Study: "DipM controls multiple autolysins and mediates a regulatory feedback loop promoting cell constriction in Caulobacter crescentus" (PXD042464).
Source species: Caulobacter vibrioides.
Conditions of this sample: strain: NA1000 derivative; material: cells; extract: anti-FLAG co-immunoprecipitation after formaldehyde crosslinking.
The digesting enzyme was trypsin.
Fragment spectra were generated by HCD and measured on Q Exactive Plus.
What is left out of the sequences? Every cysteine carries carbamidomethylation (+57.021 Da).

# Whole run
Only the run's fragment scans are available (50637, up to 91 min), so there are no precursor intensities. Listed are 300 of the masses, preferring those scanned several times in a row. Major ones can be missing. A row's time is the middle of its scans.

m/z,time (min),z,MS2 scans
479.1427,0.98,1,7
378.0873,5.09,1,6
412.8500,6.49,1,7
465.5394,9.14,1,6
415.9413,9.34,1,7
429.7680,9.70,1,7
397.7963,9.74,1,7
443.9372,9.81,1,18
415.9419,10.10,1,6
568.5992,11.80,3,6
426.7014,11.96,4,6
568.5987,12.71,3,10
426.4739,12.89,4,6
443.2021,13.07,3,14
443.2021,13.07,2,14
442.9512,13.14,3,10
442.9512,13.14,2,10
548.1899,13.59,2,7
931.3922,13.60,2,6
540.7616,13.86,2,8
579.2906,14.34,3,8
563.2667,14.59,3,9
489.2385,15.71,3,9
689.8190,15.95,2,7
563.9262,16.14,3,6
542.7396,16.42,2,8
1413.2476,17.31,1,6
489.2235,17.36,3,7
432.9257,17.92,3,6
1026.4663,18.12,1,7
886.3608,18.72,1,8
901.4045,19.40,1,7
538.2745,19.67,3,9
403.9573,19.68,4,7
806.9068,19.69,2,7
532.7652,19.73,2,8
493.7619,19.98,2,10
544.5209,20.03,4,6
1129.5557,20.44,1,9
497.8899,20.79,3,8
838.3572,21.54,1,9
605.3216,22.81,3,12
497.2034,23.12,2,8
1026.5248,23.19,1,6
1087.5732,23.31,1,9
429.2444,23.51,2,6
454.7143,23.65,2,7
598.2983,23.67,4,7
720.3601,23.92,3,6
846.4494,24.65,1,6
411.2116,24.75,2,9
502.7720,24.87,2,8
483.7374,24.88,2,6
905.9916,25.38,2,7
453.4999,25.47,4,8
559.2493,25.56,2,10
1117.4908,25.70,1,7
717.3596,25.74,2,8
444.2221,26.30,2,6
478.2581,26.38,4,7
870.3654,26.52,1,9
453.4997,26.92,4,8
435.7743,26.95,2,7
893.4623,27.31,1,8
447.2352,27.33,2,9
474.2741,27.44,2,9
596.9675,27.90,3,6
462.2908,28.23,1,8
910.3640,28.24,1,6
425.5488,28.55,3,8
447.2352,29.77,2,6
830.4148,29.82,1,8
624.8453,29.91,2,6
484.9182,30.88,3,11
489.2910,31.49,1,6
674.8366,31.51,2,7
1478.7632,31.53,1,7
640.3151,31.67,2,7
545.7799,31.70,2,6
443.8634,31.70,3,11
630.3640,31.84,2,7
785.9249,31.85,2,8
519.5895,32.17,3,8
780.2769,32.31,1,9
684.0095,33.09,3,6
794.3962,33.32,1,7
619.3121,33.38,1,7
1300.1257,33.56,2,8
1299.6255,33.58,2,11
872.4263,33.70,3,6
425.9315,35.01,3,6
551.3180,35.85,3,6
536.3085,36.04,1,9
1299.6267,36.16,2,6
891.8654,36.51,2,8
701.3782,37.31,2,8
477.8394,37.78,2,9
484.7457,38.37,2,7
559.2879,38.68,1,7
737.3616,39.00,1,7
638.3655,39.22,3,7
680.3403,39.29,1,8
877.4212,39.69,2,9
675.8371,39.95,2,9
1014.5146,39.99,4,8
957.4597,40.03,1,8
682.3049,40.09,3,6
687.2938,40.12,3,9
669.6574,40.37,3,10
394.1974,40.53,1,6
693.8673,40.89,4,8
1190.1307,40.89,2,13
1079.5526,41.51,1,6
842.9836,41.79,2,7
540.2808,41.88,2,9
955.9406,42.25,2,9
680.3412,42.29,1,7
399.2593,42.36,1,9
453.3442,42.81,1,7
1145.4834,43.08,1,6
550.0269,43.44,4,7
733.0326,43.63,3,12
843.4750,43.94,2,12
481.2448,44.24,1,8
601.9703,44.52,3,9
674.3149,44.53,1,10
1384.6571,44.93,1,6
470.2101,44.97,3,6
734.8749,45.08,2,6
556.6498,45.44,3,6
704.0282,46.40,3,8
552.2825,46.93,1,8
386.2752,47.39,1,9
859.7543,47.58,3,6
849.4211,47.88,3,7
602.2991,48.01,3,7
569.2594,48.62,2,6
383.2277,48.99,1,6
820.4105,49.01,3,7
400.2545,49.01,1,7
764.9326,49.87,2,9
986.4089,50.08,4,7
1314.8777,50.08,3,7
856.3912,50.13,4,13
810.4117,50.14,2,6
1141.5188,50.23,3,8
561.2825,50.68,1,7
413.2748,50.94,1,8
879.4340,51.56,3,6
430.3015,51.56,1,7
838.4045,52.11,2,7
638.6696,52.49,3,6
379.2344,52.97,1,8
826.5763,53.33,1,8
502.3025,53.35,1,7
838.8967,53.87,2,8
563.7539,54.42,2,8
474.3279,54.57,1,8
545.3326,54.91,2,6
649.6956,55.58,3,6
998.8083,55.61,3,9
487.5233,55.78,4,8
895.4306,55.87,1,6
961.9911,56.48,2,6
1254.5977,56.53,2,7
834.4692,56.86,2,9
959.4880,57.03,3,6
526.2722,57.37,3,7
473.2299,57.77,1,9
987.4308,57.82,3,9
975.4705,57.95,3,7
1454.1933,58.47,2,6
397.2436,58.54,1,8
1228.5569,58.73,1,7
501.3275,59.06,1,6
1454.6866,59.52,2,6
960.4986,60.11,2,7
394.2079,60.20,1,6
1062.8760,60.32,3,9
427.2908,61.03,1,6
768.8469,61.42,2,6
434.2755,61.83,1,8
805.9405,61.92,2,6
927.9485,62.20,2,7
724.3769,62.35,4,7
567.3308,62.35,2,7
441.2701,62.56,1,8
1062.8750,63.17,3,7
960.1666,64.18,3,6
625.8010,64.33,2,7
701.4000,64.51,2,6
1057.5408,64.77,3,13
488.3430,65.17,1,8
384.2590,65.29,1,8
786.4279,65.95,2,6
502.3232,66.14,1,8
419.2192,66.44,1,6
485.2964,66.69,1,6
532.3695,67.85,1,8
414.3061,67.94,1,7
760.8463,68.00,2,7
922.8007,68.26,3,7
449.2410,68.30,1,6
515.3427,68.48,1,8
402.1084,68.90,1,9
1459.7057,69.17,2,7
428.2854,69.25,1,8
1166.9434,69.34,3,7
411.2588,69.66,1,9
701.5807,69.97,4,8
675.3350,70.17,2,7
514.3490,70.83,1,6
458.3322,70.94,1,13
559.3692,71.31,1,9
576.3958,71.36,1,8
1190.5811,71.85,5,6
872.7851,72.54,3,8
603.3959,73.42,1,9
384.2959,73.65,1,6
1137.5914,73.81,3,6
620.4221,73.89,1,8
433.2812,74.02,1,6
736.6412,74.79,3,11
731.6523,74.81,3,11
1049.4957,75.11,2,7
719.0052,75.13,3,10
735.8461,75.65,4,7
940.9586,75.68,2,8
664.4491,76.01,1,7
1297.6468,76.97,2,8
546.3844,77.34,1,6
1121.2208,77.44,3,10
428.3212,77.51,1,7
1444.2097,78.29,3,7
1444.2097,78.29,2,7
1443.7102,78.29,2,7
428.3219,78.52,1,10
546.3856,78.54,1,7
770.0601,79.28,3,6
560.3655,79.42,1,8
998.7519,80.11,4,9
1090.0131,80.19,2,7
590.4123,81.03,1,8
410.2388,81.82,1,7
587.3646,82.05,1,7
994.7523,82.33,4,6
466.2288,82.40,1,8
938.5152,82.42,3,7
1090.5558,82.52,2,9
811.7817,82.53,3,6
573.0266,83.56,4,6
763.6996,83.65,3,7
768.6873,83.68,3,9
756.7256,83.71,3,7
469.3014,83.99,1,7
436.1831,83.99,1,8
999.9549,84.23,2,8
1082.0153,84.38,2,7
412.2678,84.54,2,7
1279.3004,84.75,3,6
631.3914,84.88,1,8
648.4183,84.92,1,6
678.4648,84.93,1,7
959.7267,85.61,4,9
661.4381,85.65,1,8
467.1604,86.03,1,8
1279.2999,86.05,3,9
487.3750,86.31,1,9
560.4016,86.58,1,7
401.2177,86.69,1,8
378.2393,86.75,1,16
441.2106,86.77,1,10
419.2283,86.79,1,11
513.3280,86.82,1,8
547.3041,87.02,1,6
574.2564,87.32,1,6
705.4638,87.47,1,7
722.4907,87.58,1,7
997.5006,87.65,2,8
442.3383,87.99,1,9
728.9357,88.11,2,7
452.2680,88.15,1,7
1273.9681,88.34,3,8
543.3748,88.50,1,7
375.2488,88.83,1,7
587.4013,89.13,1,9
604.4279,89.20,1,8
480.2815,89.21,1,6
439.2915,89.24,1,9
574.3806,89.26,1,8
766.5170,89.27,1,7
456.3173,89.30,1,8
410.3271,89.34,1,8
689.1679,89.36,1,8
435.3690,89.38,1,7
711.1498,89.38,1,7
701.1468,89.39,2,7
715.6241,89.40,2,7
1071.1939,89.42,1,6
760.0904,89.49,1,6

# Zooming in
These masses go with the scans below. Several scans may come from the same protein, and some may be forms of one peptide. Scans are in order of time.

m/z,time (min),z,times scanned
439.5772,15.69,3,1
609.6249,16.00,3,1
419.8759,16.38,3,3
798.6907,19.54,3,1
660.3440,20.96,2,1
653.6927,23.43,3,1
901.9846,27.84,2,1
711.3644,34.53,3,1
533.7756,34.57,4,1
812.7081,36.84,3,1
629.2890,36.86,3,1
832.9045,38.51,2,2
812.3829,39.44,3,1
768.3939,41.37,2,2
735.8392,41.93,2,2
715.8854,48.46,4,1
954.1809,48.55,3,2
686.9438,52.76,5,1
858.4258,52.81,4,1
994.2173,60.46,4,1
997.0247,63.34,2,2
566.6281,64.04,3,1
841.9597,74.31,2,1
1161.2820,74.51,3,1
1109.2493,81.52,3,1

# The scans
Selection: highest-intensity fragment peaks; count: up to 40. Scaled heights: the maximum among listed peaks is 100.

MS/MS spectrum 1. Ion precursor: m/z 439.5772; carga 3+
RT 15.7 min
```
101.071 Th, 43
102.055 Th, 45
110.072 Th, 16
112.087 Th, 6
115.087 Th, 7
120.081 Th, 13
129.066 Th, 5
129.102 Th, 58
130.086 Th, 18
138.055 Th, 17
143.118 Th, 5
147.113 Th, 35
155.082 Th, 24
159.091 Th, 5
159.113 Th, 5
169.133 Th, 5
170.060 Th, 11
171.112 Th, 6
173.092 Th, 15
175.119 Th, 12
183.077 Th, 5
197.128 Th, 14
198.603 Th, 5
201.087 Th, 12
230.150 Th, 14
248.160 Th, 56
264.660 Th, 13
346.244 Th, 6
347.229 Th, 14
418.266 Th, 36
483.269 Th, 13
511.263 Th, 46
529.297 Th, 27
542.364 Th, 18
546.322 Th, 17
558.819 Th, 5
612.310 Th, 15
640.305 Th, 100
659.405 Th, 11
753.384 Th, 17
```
Peaks accounted for:
147.113,y1
248.160,y2
347.229,y3
418.266,y4
546.322,y5
659.405,y6
558.819,y10²⁺
201.087,b2
129.102,y1-H2O
130.086,y1-NH3
230.150,y2-H2O
529.297,y5-NH3
264.660,y5-H2O²⁺
183.077,b2-H2O
511.263,b5-H2O
640.305,b6-H2O
753.384,b7-H2O
102.055,a1
173.092,a2
143.118,AV-CO internal
171.112,AV internal
101.071,Q immonium
112.087,R-NH3 immonium
Top hit: EATRAEIQAVTK (99%)

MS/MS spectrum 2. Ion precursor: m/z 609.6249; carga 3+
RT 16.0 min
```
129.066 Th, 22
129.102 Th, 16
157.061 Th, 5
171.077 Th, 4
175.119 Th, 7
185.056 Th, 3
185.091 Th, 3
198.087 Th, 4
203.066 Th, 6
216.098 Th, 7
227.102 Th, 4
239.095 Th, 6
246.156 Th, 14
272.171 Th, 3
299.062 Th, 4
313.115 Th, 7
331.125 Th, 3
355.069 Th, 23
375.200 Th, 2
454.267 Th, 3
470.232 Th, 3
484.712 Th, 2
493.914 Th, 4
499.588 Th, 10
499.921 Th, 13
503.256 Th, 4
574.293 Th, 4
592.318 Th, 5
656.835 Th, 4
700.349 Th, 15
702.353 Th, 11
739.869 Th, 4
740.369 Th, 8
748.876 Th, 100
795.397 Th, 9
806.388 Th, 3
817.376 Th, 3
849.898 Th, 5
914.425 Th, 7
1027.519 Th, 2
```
Peaks accounted for:
175.119,y1
246.156,y2
375.200,y3
503.256,y4
574.293,y5
702.353,y6
817.376,y7
914.425,y8
1027.519,y9
592.318,y10²⁺
656.835,y11²⁺
700.349,y12²⁺
748.876,y13²⁺
806.388,y14²⁺
849.898,y15²⁺
129.066,b2
216.098,b3
331.125,b4
739.869,y13-H2O²⁺
740.369,y13-NH3²⁺
198.087,b3-H2O
313.115,b4-H2O
185.056,SD-H2O internal
185.091,PS internal
203.066,SD internal
470.232,PSER internal
Top hit: GASDPSERLPDQAQEAR (99%)

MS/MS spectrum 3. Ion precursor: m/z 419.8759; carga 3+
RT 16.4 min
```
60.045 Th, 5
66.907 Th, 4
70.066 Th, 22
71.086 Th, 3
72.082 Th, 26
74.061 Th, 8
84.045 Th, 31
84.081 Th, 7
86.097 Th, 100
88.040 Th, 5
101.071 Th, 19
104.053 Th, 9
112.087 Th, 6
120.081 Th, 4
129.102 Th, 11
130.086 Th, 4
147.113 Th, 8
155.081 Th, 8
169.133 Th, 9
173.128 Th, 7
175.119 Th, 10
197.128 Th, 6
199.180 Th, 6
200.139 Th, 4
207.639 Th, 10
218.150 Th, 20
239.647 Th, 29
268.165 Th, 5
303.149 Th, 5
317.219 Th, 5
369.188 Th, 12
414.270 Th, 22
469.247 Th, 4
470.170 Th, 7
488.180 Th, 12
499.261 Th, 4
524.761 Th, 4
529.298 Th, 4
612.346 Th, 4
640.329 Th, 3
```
Peaks accounted for: no ion series assigned
Top hit: no peptide assigned

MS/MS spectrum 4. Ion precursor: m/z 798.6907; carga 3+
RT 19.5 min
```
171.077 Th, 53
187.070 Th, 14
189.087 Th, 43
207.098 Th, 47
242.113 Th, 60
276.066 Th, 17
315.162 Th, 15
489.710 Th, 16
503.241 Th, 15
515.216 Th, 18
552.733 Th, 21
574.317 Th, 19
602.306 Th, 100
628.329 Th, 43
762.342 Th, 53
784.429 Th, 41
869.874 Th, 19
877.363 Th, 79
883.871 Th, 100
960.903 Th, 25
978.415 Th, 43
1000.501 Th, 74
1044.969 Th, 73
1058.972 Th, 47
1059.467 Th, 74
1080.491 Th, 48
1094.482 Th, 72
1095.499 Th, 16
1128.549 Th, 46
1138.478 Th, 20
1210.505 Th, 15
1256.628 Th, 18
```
Peaks accounted for:
207.098,y2
628.329,y7
784.429,y8
1000.501,y10
1128.549,y11
1256.628,y13
503.241,b5
602.306,b6
762.342,b7
877.363,b8
978.415,b9
489.710,b9²⁺
883.871,b16²⁺
960.903,b18²⁺
1058.972,b20²⁺
1094.482,b21²⁺
189.087,y2-H2O
276.066,CD internal
1059.467,b20²⁺ iso1
Top hit: RGGMTVCDTCGAQSERPGPVAST (99%)

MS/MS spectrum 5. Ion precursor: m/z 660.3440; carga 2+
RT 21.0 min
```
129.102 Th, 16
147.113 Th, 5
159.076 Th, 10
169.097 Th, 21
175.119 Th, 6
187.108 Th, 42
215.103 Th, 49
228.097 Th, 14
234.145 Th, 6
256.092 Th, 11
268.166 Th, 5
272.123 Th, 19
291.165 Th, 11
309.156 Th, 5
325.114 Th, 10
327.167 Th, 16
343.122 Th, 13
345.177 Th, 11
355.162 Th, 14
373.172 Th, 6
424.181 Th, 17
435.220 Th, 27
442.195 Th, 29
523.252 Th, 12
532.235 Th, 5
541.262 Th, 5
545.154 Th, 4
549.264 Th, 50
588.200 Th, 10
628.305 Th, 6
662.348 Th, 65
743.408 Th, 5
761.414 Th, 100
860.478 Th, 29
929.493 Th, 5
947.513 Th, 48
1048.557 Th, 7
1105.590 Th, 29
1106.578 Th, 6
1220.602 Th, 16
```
Peaks accounted for:
147.113,y1
234.145,y2
291.165,y3
435.220,y5
549.264,y6
662.348,y7
761.414,y8
860.478,y9
947.513,y10
1048.557,y11
1105.590,y12
1220.602,y13
215.103,b2
272.123,b3
373.172,b4
129.102,y1-H2O
532.235,y6-NH3
743.408,y8-H2O
929.493,y10-H2O
355.162,b4-H2O
442.195,b5-H2O
541.262,b6-H2O
187.108,a2
345.177,a4
159.076,GT internal
Top hit: VDGTSVVLNGSGSK (99%)

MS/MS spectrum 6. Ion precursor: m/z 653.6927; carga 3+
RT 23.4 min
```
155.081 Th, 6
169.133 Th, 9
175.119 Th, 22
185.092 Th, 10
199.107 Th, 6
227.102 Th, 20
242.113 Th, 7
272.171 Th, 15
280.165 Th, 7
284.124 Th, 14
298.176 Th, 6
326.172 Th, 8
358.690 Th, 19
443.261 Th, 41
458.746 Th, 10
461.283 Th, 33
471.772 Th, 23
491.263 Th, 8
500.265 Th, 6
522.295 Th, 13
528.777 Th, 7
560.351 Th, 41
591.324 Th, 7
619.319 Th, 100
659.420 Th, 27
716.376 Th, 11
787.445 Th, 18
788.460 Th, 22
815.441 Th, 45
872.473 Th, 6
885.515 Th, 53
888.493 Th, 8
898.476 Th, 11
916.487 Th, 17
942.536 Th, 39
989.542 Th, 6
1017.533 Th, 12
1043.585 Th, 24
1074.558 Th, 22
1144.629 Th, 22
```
Peaks accounted for:
175.119,y1
461.283,y4
560.351,y5
659.420,y6
788.460,y7
885.515,y8
443.261,y8²⁺
942.536,y9
471.772,y9²⁺
1043.585,y10
522.295,y10²⁺
1144.629,y11
619.319,b5
716.376,b6
358.690,b6²⁺
815.441,b7
916.487,b8
458.746,b8²⁺
1017.533,b9
1074.558,b10
898.476,b8-H2O
500.265,b9-H2O²⁺
528.777,b10-H2O²⁺
591.324,a5
787.445,a7
888.493,a8
989.542,a9
155.081,GP internal
199.107,EP-CO internal
227.102,EP internal
280.165,PVT-H2O internal
284.124,GEP internal
298.176,PVT internal
326.172,EPV internal
Top hit: RLYGEPVTTGPEVVSAKR (99%)

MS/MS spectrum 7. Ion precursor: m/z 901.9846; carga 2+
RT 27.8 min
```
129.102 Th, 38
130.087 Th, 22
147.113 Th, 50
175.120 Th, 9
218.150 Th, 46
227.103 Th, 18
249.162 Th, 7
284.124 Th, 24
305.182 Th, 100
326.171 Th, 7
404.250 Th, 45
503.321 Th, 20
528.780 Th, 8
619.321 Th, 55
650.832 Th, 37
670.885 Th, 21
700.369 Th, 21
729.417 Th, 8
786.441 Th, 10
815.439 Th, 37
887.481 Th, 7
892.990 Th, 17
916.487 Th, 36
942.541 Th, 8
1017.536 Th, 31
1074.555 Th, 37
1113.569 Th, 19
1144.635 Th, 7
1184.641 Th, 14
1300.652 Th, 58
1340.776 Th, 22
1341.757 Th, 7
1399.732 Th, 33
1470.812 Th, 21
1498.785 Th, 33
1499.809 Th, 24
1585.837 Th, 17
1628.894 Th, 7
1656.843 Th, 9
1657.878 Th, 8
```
Relative to scan 6, this peptide measures about 156.10 Da lighter. The peaks in common include scan 6's b5, b7, b8, b9 and b10. Shifted by that mass: scan 6's y4 to 305.182 (y3 here), y5 to 404.250 (y4 here), y6 to 503.321 (y5 here), y8 to 729.417 (y7 here), y9 to 786.441 (y8 here).
Peaks accounted for:
147.113,y1
218.150,y2
305.182,y3
404.250,y4
503.321,y5
729.417,y7
786.441,y8
887.481,y9
1184.641,y12
619.321,b5
815.439,b7
916.487,b8
1017.536,b9
1074.555,b10
1300.652,b12
650.832,b12²⁺
1399.732,b13
700.369,b13²⁺
1498.785,b14
1585.837,b15
1656.843,b16
129.102,y1-H2O
130.087,y1-NH3
528.780,b10-H2O²⁺
892.990,precursor-H2O²⁺
227.103,EP internal
284.124,GEP internal
326.171,EPV internal
Top hit: RLYGEPVTTGPEVVSAK (99%)

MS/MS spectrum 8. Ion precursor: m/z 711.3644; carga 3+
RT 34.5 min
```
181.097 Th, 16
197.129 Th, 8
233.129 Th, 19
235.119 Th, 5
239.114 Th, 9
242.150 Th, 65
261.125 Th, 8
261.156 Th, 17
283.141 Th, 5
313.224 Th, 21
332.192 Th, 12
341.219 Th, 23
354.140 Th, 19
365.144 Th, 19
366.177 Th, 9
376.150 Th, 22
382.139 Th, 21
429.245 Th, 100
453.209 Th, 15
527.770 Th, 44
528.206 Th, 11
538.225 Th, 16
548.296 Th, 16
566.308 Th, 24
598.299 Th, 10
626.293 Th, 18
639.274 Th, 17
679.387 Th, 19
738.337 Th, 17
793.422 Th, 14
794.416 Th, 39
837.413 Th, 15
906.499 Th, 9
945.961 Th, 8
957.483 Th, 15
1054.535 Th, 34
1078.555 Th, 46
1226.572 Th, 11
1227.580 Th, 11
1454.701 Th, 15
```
Peaks accounted for:
261.156,y2
332.192,y3
429.245,y4
566.308,y5
679.387,y6
794.416,y7
957.483,y8
1054.535,y9
527.770,y9²⁺
1226.572,y11
1454.701,y13
945.961,y17²⁺
242.150,b3
341.219,b4
793.422,b8
906.499,b9
1078.555,b11
313.224,a4
233.129,PY-CO internal
235.119,HP internal
239.114,TH internal
261.125,PY internal
283.141,PAN internal
354.140,THD internal
366.177,HDI internal
376.150,DPY internal
453.209,VTHD internal
626.293,PYDIH internal
1227.580,y11 iso1
Top hit: AGLVVTHDIGDPYDIHPANK (99%)

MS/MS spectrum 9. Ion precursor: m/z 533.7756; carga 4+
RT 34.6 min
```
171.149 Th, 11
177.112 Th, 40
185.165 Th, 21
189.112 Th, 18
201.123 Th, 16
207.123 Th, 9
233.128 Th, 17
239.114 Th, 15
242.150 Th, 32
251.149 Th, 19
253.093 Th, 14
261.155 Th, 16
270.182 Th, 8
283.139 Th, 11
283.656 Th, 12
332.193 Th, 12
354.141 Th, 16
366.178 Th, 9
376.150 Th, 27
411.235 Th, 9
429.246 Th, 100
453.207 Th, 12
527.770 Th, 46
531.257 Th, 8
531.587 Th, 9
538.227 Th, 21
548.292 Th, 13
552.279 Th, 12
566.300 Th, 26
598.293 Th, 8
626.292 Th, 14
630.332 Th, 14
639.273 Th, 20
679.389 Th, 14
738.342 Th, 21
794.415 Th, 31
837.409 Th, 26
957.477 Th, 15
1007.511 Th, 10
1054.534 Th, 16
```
The same neutral mass as scan 8, at another charge and at about the same time. The peaks in common include scan 8's y3, y4, y5, y6, y7, y8, y9 and y9²⁺.
Peaks accounted for:
261.155,y2
332.193,y3
429.246,y4
566.300,y5
283.656,y5²⁺
679.389,y6
794.415,y7
957.477,y8
1054.534,y9
527.770,y9²⁺
531.257,y14³⁺
242.150,b3
411.235,y4-H2O
201.123,VT internal
239.114,TH internal
251.149,IH internal
253.093,HD internal
270.182,GLV internal
283.139,PAN internal
354.141,THD internal
366.178,HDI internal
376.150,DPY internal
453.207,VTHD internal
626.292,PYDIH internal
531.587,y14³⁺ iso1
Top hit: AGLVVTHDIGDPYDIHPANK (99%)

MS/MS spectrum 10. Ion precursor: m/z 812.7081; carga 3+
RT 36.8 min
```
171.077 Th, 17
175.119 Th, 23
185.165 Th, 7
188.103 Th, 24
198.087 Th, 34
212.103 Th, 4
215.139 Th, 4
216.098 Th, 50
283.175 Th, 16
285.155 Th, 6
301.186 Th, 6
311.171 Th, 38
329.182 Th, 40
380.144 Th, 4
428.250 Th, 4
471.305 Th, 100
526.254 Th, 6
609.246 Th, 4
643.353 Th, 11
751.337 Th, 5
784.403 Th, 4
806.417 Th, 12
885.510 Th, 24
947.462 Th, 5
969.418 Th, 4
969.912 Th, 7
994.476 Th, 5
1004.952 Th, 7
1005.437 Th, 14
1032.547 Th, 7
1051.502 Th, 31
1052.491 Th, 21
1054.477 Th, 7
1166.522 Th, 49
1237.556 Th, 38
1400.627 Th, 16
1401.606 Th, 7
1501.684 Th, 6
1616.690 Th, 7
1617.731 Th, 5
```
Peaks accounted for:
175.119,y1
471.305,y4
643.353,y6
806.417,y7
994.476,y9
1051.502,y10
526.254,y10²⁺
1166.522,y11
1237.556,y12
1400.627,y13
1501.684,y14
751.337,y14²⁺
1616.690,y15
969.418,y18²⁺
1004.952,y19²⁺
1054.477,y20²⁺
216.098,b2
329.182,b3
428.250,b4
285.155,y5-NH3²⁺
198.087,b2-H2O
311.171,b3-H2O
188.103,a2
301.186,a3
215.139,TI internal
380.144,YDT internal
969.912,y18²⁺ iso1
Top hit: NTIVASAYDTYAN[Deamidated]GGMYGDPAKR (99%)

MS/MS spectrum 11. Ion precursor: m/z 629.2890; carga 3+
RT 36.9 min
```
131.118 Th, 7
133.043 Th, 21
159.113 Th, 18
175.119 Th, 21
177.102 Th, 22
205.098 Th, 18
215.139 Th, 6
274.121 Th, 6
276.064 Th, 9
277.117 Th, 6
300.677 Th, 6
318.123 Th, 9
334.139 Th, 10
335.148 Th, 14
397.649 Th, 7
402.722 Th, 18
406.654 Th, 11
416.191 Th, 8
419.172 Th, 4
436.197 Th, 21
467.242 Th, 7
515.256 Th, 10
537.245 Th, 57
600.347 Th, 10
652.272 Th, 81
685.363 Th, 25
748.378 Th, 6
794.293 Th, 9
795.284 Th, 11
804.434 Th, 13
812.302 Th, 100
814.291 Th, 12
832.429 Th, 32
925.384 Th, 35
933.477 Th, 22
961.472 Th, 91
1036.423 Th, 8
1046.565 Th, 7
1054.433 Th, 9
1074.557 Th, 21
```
Peaks accounted for:
175.119,y1
335.148,y2
436.197,y3
537.245,y4
652.272,y5
812.302,y6
406.654,y6²⁺
925.384,y7
1054.433,y8
416.191,b4
515.256,b5
685.363,b7
832.429,b8
961.472,b9
1074.557,b10
318.123,y2-NH3
419.172,y3-NH3
794.293,y6-H2O
397.649,y6-H2O²⁺
1036.423,y8-H2O
804.434,a8
933.477,a9
1046.565,a10
177.102,GF-CO internal
205.098,GF internal
274.121,LC internal
276.064,CD internal
277.117,FE internal
334.139,GFE internal
133.043,C(cam) immonium
Top hit: GSDRVIGFELCDTTCR (99%)

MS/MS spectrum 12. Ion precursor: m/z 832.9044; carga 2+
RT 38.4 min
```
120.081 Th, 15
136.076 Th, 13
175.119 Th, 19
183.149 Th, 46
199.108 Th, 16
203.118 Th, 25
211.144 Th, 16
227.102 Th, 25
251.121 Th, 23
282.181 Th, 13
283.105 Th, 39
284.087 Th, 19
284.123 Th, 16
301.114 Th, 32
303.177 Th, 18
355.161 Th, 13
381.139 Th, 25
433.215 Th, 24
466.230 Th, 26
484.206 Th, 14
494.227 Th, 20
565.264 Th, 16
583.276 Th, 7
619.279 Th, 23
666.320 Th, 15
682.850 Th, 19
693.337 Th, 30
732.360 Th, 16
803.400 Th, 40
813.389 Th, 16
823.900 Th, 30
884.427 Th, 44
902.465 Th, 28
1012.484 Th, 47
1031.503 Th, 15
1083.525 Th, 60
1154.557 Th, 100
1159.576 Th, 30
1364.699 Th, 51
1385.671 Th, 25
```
Peaks accounted for: no ion series assigned
Top hit: unknown

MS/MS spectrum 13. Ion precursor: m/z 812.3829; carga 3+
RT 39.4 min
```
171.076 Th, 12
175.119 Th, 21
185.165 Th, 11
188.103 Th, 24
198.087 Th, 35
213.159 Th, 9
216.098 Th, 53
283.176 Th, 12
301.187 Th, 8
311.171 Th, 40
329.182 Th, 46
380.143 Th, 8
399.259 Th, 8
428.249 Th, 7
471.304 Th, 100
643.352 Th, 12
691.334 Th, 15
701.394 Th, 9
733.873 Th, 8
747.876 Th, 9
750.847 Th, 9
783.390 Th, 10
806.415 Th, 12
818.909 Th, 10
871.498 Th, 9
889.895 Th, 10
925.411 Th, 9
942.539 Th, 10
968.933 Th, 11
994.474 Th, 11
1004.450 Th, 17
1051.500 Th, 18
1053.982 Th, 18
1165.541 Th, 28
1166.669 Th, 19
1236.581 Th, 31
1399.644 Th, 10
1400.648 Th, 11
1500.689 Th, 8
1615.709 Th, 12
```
Against scan 10, the neutral mass is about 0.98 Da lighter. The peaks in common include scan 10's b3, b4, y1, y4, y6, y7, y9 and y10. Shifted by that mass, divided by the ion's charge: that scan's y11 to 1165.541, y12 to 1236.581, y13 to 1399.644, y14 to 1500.689, y14²⁺ to 750.847.
Peaks accounted for:
175.119,y1
471.304,y4
643.352,y6
806.415,y7
994.474,y9
1051.500,y10
1165.541,y11
1236.581,y12
1399.644,y13
1500.689,y14
750.847,y14²⁺
1615.709,y15
889.895,y16²⁺
925.411,y17²⁺
968.933,y18²⁺
1004.450,y19²⁺
1053.982,y20²⁺
216.098,b2
329.182,b3
428.249,b4
198.087,b2-H2O
311.171,b3-H2O
188.103,a2
301.187,a3
185.165,IV-CO internal
213.159,IV internal
380.143,YDT internal
1400.648,y13 iso1
Top hit: NTIVASAYDTYANGGMYGDPAKR (99%)

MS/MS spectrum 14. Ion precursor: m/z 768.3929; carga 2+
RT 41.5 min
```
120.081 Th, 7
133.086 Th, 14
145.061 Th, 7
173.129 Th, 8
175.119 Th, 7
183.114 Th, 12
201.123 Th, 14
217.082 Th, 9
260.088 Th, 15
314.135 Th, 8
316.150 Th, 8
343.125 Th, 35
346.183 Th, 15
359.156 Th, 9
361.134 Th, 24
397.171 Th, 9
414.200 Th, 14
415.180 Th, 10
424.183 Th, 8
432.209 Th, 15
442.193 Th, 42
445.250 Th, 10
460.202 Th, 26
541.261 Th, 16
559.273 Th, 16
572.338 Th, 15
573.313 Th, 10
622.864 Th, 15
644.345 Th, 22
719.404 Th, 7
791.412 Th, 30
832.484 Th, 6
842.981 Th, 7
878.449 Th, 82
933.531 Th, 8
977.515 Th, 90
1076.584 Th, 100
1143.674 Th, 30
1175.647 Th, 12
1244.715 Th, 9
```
Peaks accounted for:
175.119,y1
346.183,y4
445.250,y5
573.313,y6
644.345,y7
791.412,y8
878.449,y9
977.515,y10
1076.584,y11
1175.647,y12
145.061,b2
260.088,b3
361.134,b4
460.202,b5
559.273,b6
343.125,b4-H2O
442.193,b5-H2O
541.261,b6-H2O
432.209,a5
173.129,TV-CO internal
183.114,TV-H2O internal
201.123,TV internal
217.082,DT internal
316.150,DTV internal
120.081,F immonium
Top hit: SGDTVVVSFAQVGGGR (99%)

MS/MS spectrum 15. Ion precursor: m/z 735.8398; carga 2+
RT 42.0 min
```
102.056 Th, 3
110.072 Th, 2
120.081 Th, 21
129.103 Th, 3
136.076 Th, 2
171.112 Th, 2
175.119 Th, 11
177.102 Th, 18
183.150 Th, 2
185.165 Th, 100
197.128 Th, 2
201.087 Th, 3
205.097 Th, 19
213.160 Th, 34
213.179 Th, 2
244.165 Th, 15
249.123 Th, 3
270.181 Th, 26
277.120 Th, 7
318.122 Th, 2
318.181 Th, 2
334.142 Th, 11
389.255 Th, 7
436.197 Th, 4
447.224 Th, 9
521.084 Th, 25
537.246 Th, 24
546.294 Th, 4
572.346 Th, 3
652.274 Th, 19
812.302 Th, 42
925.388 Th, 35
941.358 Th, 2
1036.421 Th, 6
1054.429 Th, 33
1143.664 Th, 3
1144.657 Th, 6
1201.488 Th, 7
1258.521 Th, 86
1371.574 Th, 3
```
Against scan 11, the neutral mass is about 415.18 Da lighter. The peaks in common include scan 11's y1, y3, y4, y5, y6, y7 and y8. Shifted by that mass: scan 11's b7 to 270.181 (b3 here), b9 to 546.294 (b5 here).
Peaks accounted for:
175.119,y1
436.197,y3
537.246,y4
652.274,y5
812.302,y6
925.388,y7
1054.429,y8
1201.488,y9
1258.521,y10
213.160,b2
270.181,b3
546.294,b5
318.122,y2-NH3
1036.421,y8-H2O
185.165,a2
171.112,IG internal
177.102,GF-CO internal
205.097,GF internal
249.123,FE-CO internal
277.120,FE internal
318.181,IGF internal
334.142,GFE internal
447.224,IGFE internal
102.056,E immonium
120.081,F immonium
Top hit: VIGFELCDTTCR (99%)

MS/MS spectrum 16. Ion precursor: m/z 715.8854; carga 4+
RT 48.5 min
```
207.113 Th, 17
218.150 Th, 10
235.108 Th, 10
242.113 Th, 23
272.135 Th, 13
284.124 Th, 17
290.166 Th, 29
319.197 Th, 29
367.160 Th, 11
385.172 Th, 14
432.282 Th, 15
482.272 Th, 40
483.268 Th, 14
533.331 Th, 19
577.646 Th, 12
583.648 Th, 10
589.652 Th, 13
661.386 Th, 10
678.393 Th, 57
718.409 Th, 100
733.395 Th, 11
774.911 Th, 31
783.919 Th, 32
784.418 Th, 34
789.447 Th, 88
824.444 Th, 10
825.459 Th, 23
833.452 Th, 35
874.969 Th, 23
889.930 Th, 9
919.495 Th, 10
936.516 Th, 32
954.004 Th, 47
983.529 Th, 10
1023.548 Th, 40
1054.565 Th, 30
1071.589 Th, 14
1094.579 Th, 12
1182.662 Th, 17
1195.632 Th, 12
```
Peaks accounted for:
218.150,y2
319.197,y3
432.282,y4
533.331,y5
661.386,y6
718.409,y7
789.447,y8
936.516,y9
1023.548,y10
1094.579,y11
1195.632,y12
272.135,b2
482.272,b4
290.166,b5²⁺
678.393,b6
825.459,b7
983.529,b9
1054.565,b10
1182.662,b11
733.395,b14²⁺
783.919,b15²⁺
833.452,b16²⁺
589.652,b17³⁺
919.495,b18²⁺
483.268,b9-H2O²⁺
774.911,b15-H2O²⁺
824.444,b16-H2O²⁺
874.969,b17-H2O²⁺
954.004,b19-H2O²⁺
207.113,SF-CO internal
235.108,SF internal
284.124,PGE internal
385.172,PGET internal
784.418,b15²⁺ iso1
Top hit: DRPLPVFGTAKPGETVTASFAGQTLTAK (99%)

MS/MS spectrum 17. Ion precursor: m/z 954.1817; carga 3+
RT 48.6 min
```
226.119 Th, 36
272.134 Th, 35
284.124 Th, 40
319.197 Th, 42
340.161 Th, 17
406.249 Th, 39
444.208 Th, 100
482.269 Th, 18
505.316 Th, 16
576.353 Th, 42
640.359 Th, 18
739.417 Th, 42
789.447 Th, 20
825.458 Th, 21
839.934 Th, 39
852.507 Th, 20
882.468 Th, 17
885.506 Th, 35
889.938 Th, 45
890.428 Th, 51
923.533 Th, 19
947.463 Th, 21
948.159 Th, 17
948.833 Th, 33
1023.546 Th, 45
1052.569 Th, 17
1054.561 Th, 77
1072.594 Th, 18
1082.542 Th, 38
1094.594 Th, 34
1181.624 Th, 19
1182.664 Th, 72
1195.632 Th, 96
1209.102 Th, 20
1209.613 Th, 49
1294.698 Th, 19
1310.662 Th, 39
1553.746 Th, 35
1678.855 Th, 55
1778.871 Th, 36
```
Same neutral mass as scan 16, in a different charge state and at about the same time. Shared peaks include that scan's b7, b10, b11, y3, y8, y10, y11 and y12.
Peaks accounted for:
319.197,y3
789.447,y8
1023.546,y10
1094.594,y11
1195.632,y12
1294.698,y13
1678.855,y17
839.934,y17²⁺
272.134,b2
482.269,b4
825.458,b7
882.468,b8
1054.561,b10
1182.664,b11
640.359,b12²⁺
1181.624,y24-NH3²⁺
948.159,precursor-H2O³⁺
284.124,PGE internal
Top hit: DRPLPVFGTAKPGETVTASFAGQTLTAK (90%)

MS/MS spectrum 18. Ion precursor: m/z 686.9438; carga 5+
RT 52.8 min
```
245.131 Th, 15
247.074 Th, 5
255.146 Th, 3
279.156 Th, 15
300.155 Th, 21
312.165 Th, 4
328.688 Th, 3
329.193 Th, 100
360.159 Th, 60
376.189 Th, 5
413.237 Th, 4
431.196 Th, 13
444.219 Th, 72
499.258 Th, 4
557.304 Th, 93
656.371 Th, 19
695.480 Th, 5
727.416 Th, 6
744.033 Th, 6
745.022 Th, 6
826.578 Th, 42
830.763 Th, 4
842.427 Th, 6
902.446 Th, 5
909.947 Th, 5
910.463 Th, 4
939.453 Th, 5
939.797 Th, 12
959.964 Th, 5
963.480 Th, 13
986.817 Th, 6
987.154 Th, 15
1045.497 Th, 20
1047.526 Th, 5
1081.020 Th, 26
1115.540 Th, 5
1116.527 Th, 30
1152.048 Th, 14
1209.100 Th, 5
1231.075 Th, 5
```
Peaks accounted for:
329.193,y3
444.219,y4
557.304,y5
279.156,y5²⁺
656.371,y6
328.688,y6²⁺
727.416,y7
842.427,y8
909.947,y17²⁺
939.453,y26³⁺
986.817,y28³⁺
245.131,b2
360.159,b3
255.146,y2-NH3
312.165,y3-NH3
247.074,MD internal
300.155,DLA internal
431.196,MDLA internal
987.154,y28³⁺ iso1
Top hit: LMDLAAGNGVFLHCLPAHRGEEVTDAVLDGPR (90%)

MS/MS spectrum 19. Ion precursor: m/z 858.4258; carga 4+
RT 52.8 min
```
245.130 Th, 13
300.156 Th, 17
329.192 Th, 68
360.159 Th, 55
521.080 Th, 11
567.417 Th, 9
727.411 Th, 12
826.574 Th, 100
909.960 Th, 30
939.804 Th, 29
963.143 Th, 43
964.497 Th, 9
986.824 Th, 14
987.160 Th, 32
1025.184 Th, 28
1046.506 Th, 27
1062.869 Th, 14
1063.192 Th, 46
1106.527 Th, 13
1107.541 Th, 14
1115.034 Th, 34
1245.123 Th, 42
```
The same neutral mass as scan 18, at another charge and at about the same time. Recurring here: that scan's b2, b3, y3, y7, y17²⁺ and y28³⁺.
Peaks accounted for:
329.192,y3
727.411,y7
909.960,y17²⁺
1046.506,y19²⁺
1115.034,y20²⁺
1245.123,y22²⁺
963.143,y27³⁺
986.824,y28³⁺
1062.869,y30³⁺
1106.527,y31³⁺
245.130,b2
360.159,b3
300.156,DLA internal
987.160,y28³⁺ iso1
Top hit: LMDLAAGNGVFLHCLPAHRGEEVTDAVLDGPR (90%)

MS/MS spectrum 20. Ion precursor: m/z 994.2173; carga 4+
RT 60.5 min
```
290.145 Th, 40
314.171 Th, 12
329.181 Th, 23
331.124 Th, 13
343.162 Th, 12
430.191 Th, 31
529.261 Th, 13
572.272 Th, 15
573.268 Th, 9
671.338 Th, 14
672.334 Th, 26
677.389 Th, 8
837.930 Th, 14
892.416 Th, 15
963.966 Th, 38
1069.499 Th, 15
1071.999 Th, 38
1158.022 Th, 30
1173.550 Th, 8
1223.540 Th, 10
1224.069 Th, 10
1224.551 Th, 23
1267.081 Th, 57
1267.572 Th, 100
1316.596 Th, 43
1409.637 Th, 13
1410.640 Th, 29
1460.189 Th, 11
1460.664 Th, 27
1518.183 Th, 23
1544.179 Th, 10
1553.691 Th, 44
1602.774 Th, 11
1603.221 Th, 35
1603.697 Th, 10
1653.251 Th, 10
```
Peaks accounted for:
290.145,y2
892.416,y7
837.930,y14²⁺
963.966,y16²⁺
1071.999,y18²⁺
1158.022,y20²⁺
1223.540,y21²⁺
1267.081,y22²⁺
1316.596,y23²⁺
1409.637,y24²⁺
1460.189,y25²⁺
329.181,b4
572.272,b7
671.338,b8
1544.179,y27-H2O²⁺
314.171,DVV internal
331.124,SGAD internal
343.162,QVD internal
1267.572,y22²⁺ iso1
Top hit: AAVSGADVVVADTWVSMGDTDHDERLAALEPYQVDDR (90%)

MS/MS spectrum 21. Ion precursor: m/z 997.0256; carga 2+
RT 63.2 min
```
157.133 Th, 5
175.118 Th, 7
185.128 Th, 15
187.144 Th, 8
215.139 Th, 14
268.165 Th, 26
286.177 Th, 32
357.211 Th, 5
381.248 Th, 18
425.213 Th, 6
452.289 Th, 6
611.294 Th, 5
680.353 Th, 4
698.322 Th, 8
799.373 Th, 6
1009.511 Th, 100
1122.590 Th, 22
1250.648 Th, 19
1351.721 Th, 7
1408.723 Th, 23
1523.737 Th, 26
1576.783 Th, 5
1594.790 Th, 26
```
Peaks accounted for:
175.118,y1
425.213,y3
611.294,y4
698.322,y5
799.373,y6
1009.511,y8
1122.590,y9
1250.648,y10
1351.721,y11
1408.723,y12
1523.737,y13
1594.790,y14
185.128,b2
286.177,b3
1576.783,y14-H2O
268.165,b3-H2O
381.248,b4-H2O
452.289,b5-H2O
157.133,a2
187.144,LT-CO internal
215.139,LT internal
Top hit: ALTLADGTQLPLTSWSYR (99%)

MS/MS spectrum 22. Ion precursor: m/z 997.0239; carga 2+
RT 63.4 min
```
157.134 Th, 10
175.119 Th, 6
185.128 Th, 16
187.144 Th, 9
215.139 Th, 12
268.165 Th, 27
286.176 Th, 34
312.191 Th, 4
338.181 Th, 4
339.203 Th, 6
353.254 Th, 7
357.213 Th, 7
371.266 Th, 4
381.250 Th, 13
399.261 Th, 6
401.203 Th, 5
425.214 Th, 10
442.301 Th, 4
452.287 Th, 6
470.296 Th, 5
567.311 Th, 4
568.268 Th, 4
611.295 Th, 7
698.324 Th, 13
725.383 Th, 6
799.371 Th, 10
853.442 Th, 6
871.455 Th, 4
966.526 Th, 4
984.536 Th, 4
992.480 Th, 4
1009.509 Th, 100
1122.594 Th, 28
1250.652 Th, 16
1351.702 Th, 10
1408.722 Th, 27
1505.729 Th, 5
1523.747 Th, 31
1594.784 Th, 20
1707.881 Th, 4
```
The same precursor as scan 21 and at about the same time. Recurring here: scan 21's y6, y8, y9, y10, y11, y12, y13 and y14.
Peaks accounted for:
175.119,y1
338.181,y2
425.214,y3
611.295,y4
698.324,y5
799.371,y6
1009.509,y8
1122.594,y9
1250.652,y10
1351.702,y11
1408.722,y12
1523.747,y13
1594.784,y14
1707.881,y15
185.128,b2
286.176,b3
399.261,b4
470.296,b5
871.455,b9
984.536,b10
992.480,y8-NH3
1505.729,y13-H2O
268.165,b3-H2O
381.250,b4-H2O
452.287,b5-H2O
567.311,b6-H2O
725.383,b8-H2O
853.442,b9-H2O
966.526,b10-H2O
157.134,a2
371.266,a4
442.301,a5
187.144,LT-CO internal
215.139,LT internal
312.191,PLT internal
339.203,QLP internal
401.203,TLAD internal
Top hit: ALTLADGTQLPLTSWSYR (99%)

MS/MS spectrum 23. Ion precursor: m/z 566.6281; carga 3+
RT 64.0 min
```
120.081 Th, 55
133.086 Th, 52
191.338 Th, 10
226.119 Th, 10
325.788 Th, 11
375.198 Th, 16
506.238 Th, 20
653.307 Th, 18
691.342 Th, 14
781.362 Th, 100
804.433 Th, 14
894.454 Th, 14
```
Peaks accounted for:
375.198,y3
506.238,y4
653.307,y5
781.362,y7
894.454,y8
691.342,b6
804.433,b7
226.119,b2-H2O
120.081,F immonium
Top hit: DKAYVNLLGAFMAER (90%)

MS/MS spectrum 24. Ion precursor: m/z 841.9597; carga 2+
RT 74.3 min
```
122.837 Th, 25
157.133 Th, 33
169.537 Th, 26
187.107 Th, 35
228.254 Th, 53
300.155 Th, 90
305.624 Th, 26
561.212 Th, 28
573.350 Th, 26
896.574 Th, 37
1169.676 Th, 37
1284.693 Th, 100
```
Peaks accounted for:
573.350,y4
896.574,y7
1169.676,y10
1284.693,y11
300.155,b3
157.133,a2
Top hit: IADVDGDTPLLWVLR (90%)

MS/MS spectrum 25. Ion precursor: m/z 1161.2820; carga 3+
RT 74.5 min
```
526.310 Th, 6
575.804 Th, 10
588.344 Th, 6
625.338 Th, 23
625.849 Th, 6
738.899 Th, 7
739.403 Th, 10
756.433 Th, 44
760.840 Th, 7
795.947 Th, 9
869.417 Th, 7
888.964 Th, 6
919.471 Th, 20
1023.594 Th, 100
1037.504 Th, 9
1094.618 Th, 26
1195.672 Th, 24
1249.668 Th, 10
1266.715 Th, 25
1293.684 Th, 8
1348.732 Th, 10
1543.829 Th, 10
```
Peaks accounted for:
588.344,y6
756.433,y8
1023.594,y11
1094.618,y12
1195.672,y13
1266.715,y14
1543.829,y17
526.310,b5
869.417,b8
1037.504,b10
575.804,b11²⁺
1249.668,b12
625.338,b12²⁺
1348.732,b13
738.899,b14²⁺
739.403,y8-NH3
Top hit: RLGQAPDMPALVVQLADYGGYATAPGLPAGTAALR (90%)

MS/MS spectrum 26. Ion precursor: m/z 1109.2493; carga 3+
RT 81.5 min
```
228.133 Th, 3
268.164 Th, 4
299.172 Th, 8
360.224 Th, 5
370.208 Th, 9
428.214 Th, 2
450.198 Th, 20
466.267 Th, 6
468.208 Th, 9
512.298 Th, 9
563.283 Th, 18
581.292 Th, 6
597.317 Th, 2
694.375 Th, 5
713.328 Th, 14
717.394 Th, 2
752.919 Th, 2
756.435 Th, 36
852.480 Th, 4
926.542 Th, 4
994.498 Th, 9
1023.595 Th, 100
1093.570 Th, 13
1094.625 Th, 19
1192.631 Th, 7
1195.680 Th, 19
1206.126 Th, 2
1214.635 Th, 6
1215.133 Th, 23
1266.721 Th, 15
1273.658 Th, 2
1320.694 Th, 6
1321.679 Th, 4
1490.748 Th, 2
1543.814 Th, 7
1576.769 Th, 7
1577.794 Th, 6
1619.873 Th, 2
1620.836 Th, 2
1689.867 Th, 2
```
Compared with scan 25, the neutral mass is about 156.10 Da lighter. The peaks in common include that scan's y8, y11, y12, y13, y14 and y17. Shifted by that mass: that scan's b5 to 370.208 (b4 here), b8 to 713.328 (b7 here), b12 to 1093.570 (b11 here), b13 to 1192.631 (b12 here).
Peaks accounted for:
756.435,y8
926.542,y10
1023.595,y11
512.298,y11²⁺
1094.625,y12
1195.680,y13
1266.721,y14
1543.814,y17
299.172,b3
370.208,b4
713.328,b7
994.498,b10
1093.570,b11
1192.631,b12
1320.694,b13
852.480,y9-NH3
1689.867,y18-NH3
1214.635,y25-NH3²⁺
228.133,VQ internal
268.164,PGL internal
428.214,QLAD internal
Top hit: LGQAPDMPALVVQLADYGGYATAPGLPAGTAALR (90%)

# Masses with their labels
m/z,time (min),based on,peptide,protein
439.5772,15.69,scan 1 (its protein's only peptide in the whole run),EATRAEIQAVTK,YdcF-like family protein (A0A0H3C9H1) (rests on one peptide)
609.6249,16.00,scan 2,GASDPSERLPDQAQEAR,Cytochrome c-type biogenesis protein (A0A0H3CAV2)
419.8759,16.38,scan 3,no label,-
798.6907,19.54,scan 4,RGGMTVCDTCGAQSERPGPVAST,Vitamin B12-dependent ribonucleotide reductase (A0A0H3C970)
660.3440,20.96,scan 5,VDGTSVVLNGSGSK,Sialic acid-specific 9-O-acetylesterase (A0A0H3CCH7)
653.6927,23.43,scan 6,RLYGEPVTTGPEVVSAKR,Sialic acid-specific 9-O-acetylesterase (A0A0H3CCH7)
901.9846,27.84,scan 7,RLYGEPVTTGPEVVSAK,Sialic acid-specific 9-O-acetylesterase (A0A0H3CCH7)
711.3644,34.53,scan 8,AGLVVTHDIGDPYDIHPANK,Sialic acid-specific 9-O-acetylesterase (A0A0H3CCH7)
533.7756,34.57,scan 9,AGLVVTHDIGDPYDIHPANK,Sialic acid-specific 9-O-acetylesterase (A0A0H3CCH7)
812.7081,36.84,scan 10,NTIVASAYDTYAN[Deamidated]GGMYGDPAKR,Sialic acid-specific 9-O-acetylesterase (A0A0H3CCH7)
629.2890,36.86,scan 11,GSDRVIGFELCDTTCR,Sialic acid-specific 9-O-acetylesterase (A0A0H3CCH7)
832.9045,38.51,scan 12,no label,-
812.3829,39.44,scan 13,NTIVASAYDTYANGGMYGDPAKR,Sialic acid-specific 9-O-acetylesterase (A0A0H3CCH7)
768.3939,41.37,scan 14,SGDTVVVSFAQVGGGR,Sialic acid-specific 9-O-acetylesterase (A0A0H3CCH7)
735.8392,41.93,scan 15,VIGFELCDTTCR,Sialic acid-specific 9-O-acetylesterase (A0A0H3CCH7)
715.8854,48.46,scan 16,DRPLPVFGTAKPGETVTASFAGQTLTAK,Sialic acid-specific 9-O-acetylesterase (A0A0H3CCH7)
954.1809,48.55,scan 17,DRPLPVFGTAKPGETVTASFAGQTLTAK,Sialic acid-specific 9-O-acetylesterase (A0A0H3CCH7)
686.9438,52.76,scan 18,LMDLAAGNGVFLHCLPAHRGEEVTDAVLDGPR,argF
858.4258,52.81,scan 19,LMDLAAGNGVFLHCLPAHRGEEVTDAVLDGPR,argF
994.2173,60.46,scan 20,AAVSGADVVVADTWVSMGDTDHDERLAALEPYQVDDR,argF
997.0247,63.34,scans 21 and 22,ALTLADGTQLPLTSWSYR,Sialic acid-specific 9-O-acetylesterase (A0A0H3CCH7)
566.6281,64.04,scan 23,DKAYVNLLGAFMAER,Sialic acid-specific 9-O-acetylesterase (A0A0H3CCH7)
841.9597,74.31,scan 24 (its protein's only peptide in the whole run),IADVDGDTPLLWVLR,Membrane-bound aldehyde dehydrogenase iron-sulfur protein (A0A0H3CAF9) (rests on one peptide)
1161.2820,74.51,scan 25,RLGQAPDMPALVVQLADYGGYATAPGLPAGTAALR,Sialic acid-specific 9-O-acetylesterase (A0A0H3CCH7)
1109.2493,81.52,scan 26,LGQAPDMPALVVQLADYGGYATAPGLPAGTAALR,Sialic acid-specific 9-O-acetylesterase (A0A0H3CCH7)

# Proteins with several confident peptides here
- Scans 5, 6, 7, 8, 9, 10, 11, 13, 14, 15, 16, 17, 21, 22, 23, 25 and 26: 13 peptides of Sialic acid-specific 9-O-acetylesterase (CCNA_03151, A0A0H3CCH7). These scans cover residues 36-63, 350-390, 441-490, 503-522, 535-568, 573-588 and 594-607 of its 637 residues.
- Scans 18, 19 and 20: 2 peptides of Ornithine carbamoyltransferase (argF, Q9A653). These scans cover residues 217-285 of its 311 residues.